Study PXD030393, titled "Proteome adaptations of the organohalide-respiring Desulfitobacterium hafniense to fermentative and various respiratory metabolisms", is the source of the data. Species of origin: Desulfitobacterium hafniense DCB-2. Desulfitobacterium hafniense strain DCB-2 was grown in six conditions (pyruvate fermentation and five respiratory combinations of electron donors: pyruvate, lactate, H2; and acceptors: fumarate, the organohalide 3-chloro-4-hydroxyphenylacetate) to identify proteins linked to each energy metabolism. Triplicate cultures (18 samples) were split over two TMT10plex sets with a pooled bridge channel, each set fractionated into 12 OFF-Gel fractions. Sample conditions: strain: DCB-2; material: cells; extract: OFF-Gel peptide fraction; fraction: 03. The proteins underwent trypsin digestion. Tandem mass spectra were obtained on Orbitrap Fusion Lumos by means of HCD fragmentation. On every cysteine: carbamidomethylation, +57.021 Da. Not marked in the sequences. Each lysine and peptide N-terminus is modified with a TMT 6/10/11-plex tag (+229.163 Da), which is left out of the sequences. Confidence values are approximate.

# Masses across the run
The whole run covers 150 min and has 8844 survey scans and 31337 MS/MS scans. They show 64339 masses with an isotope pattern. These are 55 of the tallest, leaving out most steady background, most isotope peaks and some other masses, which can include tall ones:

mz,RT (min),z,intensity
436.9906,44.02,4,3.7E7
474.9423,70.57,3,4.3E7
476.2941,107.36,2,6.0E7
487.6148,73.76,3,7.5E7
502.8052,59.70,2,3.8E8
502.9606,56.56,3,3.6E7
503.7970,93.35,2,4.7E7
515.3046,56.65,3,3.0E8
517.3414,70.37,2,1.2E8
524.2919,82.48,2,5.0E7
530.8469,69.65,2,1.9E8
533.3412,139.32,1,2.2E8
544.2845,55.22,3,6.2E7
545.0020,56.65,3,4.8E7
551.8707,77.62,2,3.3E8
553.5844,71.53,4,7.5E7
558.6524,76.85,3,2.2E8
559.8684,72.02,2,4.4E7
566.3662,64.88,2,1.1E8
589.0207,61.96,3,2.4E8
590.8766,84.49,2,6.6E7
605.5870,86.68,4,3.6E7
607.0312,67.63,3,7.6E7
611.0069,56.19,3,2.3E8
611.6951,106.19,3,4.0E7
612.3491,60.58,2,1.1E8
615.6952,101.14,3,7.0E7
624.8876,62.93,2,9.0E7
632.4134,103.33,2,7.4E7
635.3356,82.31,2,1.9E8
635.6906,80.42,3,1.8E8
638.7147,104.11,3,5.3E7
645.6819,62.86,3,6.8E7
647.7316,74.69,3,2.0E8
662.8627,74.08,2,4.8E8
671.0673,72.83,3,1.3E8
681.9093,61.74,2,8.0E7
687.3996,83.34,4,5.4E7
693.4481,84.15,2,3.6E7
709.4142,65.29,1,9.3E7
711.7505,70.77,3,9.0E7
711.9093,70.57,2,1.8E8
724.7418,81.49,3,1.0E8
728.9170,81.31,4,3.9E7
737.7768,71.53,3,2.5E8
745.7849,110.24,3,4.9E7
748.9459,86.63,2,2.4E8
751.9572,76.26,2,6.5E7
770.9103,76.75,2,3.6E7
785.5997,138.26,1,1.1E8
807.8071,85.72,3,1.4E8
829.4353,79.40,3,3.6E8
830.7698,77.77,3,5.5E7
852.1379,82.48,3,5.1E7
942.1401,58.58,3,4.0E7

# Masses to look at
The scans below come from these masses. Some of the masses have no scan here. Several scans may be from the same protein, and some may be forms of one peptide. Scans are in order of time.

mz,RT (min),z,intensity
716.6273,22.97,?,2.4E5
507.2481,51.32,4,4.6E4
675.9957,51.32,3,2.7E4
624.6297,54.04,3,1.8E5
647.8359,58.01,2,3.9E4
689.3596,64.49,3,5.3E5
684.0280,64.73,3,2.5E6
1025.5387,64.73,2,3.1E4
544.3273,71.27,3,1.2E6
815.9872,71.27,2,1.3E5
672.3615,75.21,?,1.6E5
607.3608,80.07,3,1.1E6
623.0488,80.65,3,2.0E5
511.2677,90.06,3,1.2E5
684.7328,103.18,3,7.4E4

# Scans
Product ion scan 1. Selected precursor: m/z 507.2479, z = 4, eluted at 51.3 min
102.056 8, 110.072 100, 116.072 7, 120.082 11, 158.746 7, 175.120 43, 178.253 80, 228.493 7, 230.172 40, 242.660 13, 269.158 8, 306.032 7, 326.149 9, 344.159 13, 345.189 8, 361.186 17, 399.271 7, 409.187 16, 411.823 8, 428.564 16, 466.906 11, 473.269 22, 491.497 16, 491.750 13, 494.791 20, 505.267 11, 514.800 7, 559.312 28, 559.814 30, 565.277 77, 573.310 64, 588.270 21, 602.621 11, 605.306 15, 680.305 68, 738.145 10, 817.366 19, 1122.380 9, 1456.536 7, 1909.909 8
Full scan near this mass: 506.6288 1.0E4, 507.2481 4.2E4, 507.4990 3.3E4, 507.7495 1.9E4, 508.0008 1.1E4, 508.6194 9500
Fragment annotation: {"y1 +R": 175.120, "y3 +GE": 361.186, "y5 +GF": 565.277, "y6 +D": 680.305, "y7 +H": 817.366, "y7^2": 409.187, "b4^2": 505.267, "b6^2 +AE": 605.306, "y3-17": 344.159, "b3-64": 588.270, "imm(E)": 102.056, "imm(H)": 110.072, "imm(F)": 120.082, "tag ion": 230.172}
Rank 1: M[Oxidation]CDKAEHDGFGER
Confidence: fairly confident, 95%
Protein: Leucine--tRNA ligase (leuS, B8FUR3)

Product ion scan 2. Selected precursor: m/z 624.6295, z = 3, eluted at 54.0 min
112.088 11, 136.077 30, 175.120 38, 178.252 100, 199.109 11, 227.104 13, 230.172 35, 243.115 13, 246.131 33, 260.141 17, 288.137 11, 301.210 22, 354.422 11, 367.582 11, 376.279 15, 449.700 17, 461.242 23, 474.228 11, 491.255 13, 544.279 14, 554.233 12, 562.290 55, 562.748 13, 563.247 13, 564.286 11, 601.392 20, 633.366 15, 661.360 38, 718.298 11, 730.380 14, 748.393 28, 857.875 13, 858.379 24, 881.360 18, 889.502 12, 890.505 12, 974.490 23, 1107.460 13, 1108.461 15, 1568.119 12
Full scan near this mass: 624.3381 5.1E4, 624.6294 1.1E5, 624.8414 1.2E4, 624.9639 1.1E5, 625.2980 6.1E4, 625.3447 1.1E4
Fragment annotation: {"y1 +R": 175.120, "y3 +CR": 491.255, "y3^2": 246.131, "y6^2 +YED": 449.700, "y8^2 +PE": 562.748, "b1 +A": 301.210, "b2 +C": 461.242, "b3 +T": 562.290, "b4 +V": 661.360, "b5 +S": 748.393, "b7 +PE": 974.490, "y3-17": 474.228, "y5-17": 718.298, "y6-17": 881.360, "y8-17": 1107.460, "y8-17^2": 554.233, "b3-18": 544.279, "b5-18": 730.380, "a4": 633.366, "internal-PE-28": 199.109, "internal-PE": 227.104, "imm(R-17)": 112.088, "imm(Y)": 136.077, "tag ion": 230.172, "y8^2 13C": 563.247, "y8-17 13C": 1108.461}
Rank 1: ACTVSPEYEDCRR
Confidence: confident, 99%
Protein: Pyridinium-3,5-bisthiocarboxylic acid mononucleotide nickel insertion protein (larC, B8G2K7)

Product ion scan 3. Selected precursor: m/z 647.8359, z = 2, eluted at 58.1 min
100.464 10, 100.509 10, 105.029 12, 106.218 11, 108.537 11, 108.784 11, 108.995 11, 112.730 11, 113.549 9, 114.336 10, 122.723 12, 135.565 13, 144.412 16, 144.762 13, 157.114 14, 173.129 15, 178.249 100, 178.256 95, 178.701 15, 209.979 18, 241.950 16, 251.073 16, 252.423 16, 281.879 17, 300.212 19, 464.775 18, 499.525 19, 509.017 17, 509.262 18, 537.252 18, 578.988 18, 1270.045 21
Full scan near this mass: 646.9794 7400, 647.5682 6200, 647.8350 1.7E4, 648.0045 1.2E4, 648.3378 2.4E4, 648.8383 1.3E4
Fragment annotation: no assignments
Rank 1: none found

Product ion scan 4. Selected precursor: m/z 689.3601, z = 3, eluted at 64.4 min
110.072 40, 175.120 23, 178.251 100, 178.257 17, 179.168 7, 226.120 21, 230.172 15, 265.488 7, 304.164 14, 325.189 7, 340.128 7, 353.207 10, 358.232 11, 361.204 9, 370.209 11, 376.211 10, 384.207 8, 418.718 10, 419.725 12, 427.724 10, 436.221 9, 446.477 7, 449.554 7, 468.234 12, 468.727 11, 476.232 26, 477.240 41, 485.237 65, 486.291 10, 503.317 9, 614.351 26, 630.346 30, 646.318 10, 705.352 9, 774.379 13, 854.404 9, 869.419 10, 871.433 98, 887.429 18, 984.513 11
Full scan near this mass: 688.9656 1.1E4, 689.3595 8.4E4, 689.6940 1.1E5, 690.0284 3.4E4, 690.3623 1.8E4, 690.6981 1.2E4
Fragment annotation: {"y1 +R": 175.120, "y2 +E": 304.164, "y5 +VNE": 646.318, "y6 +Q": 774.379, "y7 +P": 871.433, "y7^2": 436.221, "y8 +L": 984.513, "b1 +Q": 358.232, "b2 +Q": 486.291, "b3 +Q": 614.351, "b4^2 +H[Oxidation]": 384.207, "b5^2 +S": 427.724, "b6^2 +D": 485.237, "y7-17": 854.404, "b5-18^2": 418.718, "b6-18^2": 476.232, "internal-PQ": 226.120, "internal-PQV": 325.189, "imm(H)": 110.072, "tag ion": 230.172}
Rank 1: QQQH[Oxidation]SDILPQVNEER
Confidence: leaning, 70%
Other contenders: something else - doubtful, 30%
Protein: 4Fe-4S ferredoxin iron-sulfur binding domain protein (Dhaf_4103, B8FTM0), if the peptide is right

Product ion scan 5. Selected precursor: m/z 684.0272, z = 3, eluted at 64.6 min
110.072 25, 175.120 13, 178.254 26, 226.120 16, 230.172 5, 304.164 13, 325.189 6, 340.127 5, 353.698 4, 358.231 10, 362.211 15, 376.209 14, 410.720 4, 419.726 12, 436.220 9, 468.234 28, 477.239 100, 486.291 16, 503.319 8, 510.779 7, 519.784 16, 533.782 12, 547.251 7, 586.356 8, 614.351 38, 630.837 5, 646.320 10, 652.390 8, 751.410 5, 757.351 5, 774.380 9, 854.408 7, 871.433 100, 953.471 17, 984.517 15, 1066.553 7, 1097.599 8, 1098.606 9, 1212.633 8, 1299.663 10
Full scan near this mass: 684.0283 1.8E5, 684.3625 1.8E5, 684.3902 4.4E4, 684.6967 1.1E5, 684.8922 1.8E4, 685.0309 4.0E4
Fragment annotation: {"y1 +R": 175.120, "y2 +E": 304.164, "y4 +NE": 547.251, "y5 +V": 646.320, "y6 +Q": 774.380, "y7 +P": 871.433, "y7^2": 436.220, "y8 +L": 984.517, "y9 +I": 1097.599, "y10 +D": 1212.633, "y11 +S": 1299.663, "b1 +Q": 358.231, "b2 +Q": 486.291, "b3 +Q": 614.351, "b4 +H": 751.410, "b4^2": 376.209, "b5^2 +S": 419.726, "b6 +D": 953.471, "b6^2": 477.239, "b7 +I": 1066.553, "b7^2": 533.782, "y6-17": 757.351, "y7-17": 854.408, "b5-18^2": 410.720, "b6-18^2": 468.234, "a3": 586.356, "internal-PQ": 226.120, "internal-PQV": 325.189, "internal-HSD": 340.127, "imm(H)": 110.072, "tag ion": 230.172, "y9 13C": 1098.606}
Rank 1: QQQHSDILPQVNEER
Confidence: confident, 99%
Protein: 4Fe-4S ferredoxin iron-sulfur binding domain protein (Dhaf_4103, B8FTM0)

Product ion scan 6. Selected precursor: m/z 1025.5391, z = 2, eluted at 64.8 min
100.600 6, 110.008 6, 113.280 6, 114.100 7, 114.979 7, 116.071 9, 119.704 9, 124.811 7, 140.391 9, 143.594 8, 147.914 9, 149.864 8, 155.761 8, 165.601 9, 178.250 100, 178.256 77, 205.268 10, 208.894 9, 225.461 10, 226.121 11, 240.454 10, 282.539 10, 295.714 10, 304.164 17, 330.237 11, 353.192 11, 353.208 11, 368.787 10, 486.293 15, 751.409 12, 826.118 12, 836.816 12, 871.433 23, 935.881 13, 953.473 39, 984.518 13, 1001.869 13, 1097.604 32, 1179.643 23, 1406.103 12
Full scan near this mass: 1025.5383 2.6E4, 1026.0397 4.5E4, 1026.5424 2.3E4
The same neutral mass as scan 5, in a different charge state and at about the same time. Recurring here: that scan's b2, b4, b6, y2, y7, y8 and y9.
Fragment annotation: {"y2 +ER": 304.164, "y7": 871.433, "y8 +L": 984.518, "y9 +I": 1097.604, "b2 +QQ": 486.293, "b4 +QH": 751.409, "b6 +SD": 953.473, "b8 +IL": 1179.643, "a1": 330.237}
Rank 1: QQQHSDILPQVNEER
Confidence: fairly confident, 90%
Protein: 4Fe-4S ferredoxin iron-sulfur binding domain protein (Dhaf_4103, B8FTM0)

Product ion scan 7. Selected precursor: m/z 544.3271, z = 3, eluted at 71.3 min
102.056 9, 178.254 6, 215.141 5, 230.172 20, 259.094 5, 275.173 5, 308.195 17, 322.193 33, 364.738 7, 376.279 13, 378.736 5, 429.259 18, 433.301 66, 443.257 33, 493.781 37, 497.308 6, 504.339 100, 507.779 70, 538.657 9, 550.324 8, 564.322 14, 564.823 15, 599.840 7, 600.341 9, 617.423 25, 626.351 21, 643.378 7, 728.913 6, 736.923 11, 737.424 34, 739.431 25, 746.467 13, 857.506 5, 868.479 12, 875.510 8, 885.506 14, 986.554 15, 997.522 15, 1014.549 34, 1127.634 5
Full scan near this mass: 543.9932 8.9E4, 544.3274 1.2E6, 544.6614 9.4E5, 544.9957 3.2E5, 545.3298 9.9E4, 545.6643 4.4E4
Fragment annotation: {"y1 +K": 376.279, "y2 +G": 433.301, "y3 +A": 504.339, "y4 +I": 617.423, "y5 +E": 746.467, "y6 +E": 875.510, "b3 +RQE": 643.378, "b3^2": 322.193, "b4^2 +I": 378.736, "b5 +E": 885.506, "b5^2": 443.257, "b6 +E": 1014.549, "b6^2": 507.779, "b7 +I": 1127.634, "b7^2": 564.322, "b8^2 +A": 599.840, "y6-18": 857.506, "y8-18^2": 550.324, "b2-17": 497.308, "b3-17": 626.351, "b4-17": 739.431, "b5-17": 868.479, "b6-17": 997.522, "a6": 986.554, "precursor-17^3": 538.657, "internal-EE": 259.094, "imm(E)": 102.056, "tag ion": 230.172, "b7^2 13C": 564.823, "b8^2 13C": 600.341}
Rank 1: RQEIEEIAGK
Confidence: confident, 99%
Protein: Ferredoxin (Dhaf_1265, B8G1A7)

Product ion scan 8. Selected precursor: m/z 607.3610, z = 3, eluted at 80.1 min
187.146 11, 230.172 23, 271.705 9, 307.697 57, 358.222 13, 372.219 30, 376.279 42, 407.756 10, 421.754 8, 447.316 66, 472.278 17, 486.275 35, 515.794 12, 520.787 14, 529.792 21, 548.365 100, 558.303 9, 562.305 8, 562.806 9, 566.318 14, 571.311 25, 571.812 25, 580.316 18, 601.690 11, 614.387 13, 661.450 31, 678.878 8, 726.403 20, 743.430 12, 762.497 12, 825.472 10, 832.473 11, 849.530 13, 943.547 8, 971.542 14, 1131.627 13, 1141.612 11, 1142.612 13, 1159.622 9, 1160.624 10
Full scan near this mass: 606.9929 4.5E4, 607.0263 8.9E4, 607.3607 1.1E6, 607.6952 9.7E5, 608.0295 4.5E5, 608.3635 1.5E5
Fragment annotation: {"y1 +K": 376.279, "y2 +A": 447.316, "y3 +T": 548.365, "y4 +L": 661.450, "y5 +T": 762.497, "y6 +S": 849.530, "b3 +RID": 614.387, "b3^2": 307.697, "b4 +E": 743.430, "b4^2": 372.219, "b5^2 +V": 421.754, "b6 +E": 971.542, "b6^2": 486.275, "b7^2 +S": 529.792, "b8 +T": 1159.622, "b8^2": 580.316, "b4-17": 726.403, "b5-17": 825.472, "b7-18^2": 520.787, "b8-18": 1141.612, "b8-18^2": 571.311, "a6": 943.547, "a8": 1131.627, "precursor-17^3": 601.690, "tag ion": 230.172, "b8-18^2 13C": 571.812, "b8-18 13C": 1142.612, "b8 13C": 1160.624}
Rank 1: RIDEVESTLTAK
Confidence: confident, 99%
Protein: Uncharacterized protein (Dhaf_4157, B8FTS3)

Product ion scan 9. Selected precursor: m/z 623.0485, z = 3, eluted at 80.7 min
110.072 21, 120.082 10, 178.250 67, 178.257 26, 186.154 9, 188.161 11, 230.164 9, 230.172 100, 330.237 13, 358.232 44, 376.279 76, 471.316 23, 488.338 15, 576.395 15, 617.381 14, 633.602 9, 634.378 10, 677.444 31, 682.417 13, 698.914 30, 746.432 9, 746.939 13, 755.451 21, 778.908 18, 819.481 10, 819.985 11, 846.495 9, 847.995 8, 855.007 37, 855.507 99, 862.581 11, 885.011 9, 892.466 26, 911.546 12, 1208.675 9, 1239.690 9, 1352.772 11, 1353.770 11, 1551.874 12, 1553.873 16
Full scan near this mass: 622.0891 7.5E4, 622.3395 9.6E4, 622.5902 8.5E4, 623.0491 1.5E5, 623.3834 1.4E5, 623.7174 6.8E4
Fragment annotation: {"y1 +K": 376.279, "y3 +KE": 862.581, "y4^2 +I": 488.338, "y6^2 +EE": 617.381, "y7^2 +Y": 698.914, "y8^2 +I": 755.451, "b1 +Q": 358.232, "b2 +I": 471.316, "b3 +Y": 634.378, "b5 +EE": 892.466, "b8^2 +IKE": 746.432, "y8-17^2": 746.939, "a1": 330.237, "tag ion": 230.172}
Rank 1: QIYEEIKEK
Confidence: confident, 99%
Protein: Pyridinium-3,5-bisthiocarboxylic acid mononucleotide nickel insertion protein (larC, B8G2K7)

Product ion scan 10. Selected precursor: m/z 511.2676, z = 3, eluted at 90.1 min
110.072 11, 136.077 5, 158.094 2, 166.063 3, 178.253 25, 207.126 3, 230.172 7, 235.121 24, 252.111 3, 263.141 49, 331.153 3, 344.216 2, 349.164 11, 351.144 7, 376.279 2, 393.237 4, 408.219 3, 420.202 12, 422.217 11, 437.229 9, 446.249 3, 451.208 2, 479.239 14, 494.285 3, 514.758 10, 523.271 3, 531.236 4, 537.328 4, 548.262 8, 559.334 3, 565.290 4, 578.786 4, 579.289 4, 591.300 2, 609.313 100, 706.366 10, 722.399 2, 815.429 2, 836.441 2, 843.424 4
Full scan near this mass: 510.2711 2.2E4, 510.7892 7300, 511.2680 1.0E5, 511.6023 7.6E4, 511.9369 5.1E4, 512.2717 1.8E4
Fragment annotation: {"y2 +PF": 263.141, "b1 +Y": 393.237, "b2 +T": 494.285, "b3 +D": 609.313, "b4 +P": 706.366, "b5 +H": 843.424, "b5^2": 422.217, "b6^2 +N": 479.239, "b7^2 +A": 514.758, "b8^2 +Q": 578.786, "b3-18": 591.300, "a5": 815.429, "internal-PH-28": 207.126, "internal-PH": 235.121, "internal-HN": 252.111, "internal-PHN": 349.164, "internal-PHNA": 420.202, "internal-HNAQ": 451.208, "internal-PHNAQ": 548.262, "imm(H)": 110.072, "imm(Y)": 136.077, "tag ion": 230.172, "b8^2 13C": 579.289}
Rank 1: YTDPHNAQLPF
Confidence: confident, 99%
Protein: Leucine--tRNA ligase (leuS, B8FUR3)

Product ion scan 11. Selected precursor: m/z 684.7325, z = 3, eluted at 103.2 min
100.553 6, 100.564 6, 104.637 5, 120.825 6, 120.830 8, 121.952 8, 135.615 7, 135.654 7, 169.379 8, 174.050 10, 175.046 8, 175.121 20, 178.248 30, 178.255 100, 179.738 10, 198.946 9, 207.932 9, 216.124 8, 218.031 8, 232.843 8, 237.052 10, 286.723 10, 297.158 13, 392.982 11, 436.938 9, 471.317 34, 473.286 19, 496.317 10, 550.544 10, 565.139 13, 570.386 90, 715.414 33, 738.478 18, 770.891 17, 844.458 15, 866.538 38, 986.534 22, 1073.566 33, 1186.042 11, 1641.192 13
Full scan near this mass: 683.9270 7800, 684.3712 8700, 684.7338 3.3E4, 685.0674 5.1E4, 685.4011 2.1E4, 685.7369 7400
Fragment annotation: {"y1 +R": 175.121, "y4 +AQV": 473.286, "y6 +LE": 715.414, "y7 +E": 844.458, "y9 +AA": 986.534, "y10 +S": 1073.566, "b2 +IQ": 471.317, "b3 +V": 570.386, "b5 +PA": 738.478, "b6 +Q": 866.538, "internal-PAQ": 297.158}
Rank 1: IQVPAQISAAELEAQVR
Confidence: confident, 99%
Protein: Leucine--tRNA ligase (leuS, B8FUR3)

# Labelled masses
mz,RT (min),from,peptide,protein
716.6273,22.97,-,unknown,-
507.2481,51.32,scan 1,M[Oxidation]CDKAEHDGFGER,leuS
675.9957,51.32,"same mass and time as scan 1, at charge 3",M[Oxidation]CDKAEHDGFGER,leuS
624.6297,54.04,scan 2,ACTVSPEYEDCRR,larC
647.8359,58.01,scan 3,unknown,-
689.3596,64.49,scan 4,QQQH[Oxidation]SDILPQVNEER (uncertain),"4Fe-4S ferredoxin iron-sulfur binding domain protein (B8FTM0), if the peptide is right"
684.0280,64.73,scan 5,QQQHSDILPQVNEER,4Fe-4S ferredoxin iron-sulfur binding domain protein (B8FTM0)
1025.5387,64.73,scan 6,QQQHSDILPQVNEER,4Fe-4S ferredoxin iron-sulfur binding domain protein (B8FTM0)
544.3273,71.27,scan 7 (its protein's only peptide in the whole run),RQEIEEIAGK,Ferredoxin (B8G1A7) (rests on one peptide)
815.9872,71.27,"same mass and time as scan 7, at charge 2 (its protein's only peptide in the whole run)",RQEIEEIAGK,Ferredoxin (B8G1A7) (rests on one peptide)
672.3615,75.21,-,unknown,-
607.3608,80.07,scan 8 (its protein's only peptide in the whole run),RIDEVESTLTAK,Uncharacterized protein (B8FTS3) (rests on one peptide)
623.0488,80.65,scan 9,QIYEEIKEK,larC
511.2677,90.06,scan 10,YTDPHNAQLPF,leuS
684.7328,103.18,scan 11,IQVPAQISAAELEAQVR,leuS

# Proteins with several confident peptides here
- Scans 1, 10 and 11: 3 peptides of Leucine--tRNA ligase (leuS, B8FUR3). These scans cover residues 405-417, 511-521 and 781-797 of its 827 residues.
- Scans 2 and 9: 2 peptides of Pyridinium-3,5-bisthiocarboxylic acid mononucleotide nickel insertion protein (larC, B8G2K7). These scans cover residues 358-370 and 381-389 of its 402 residues.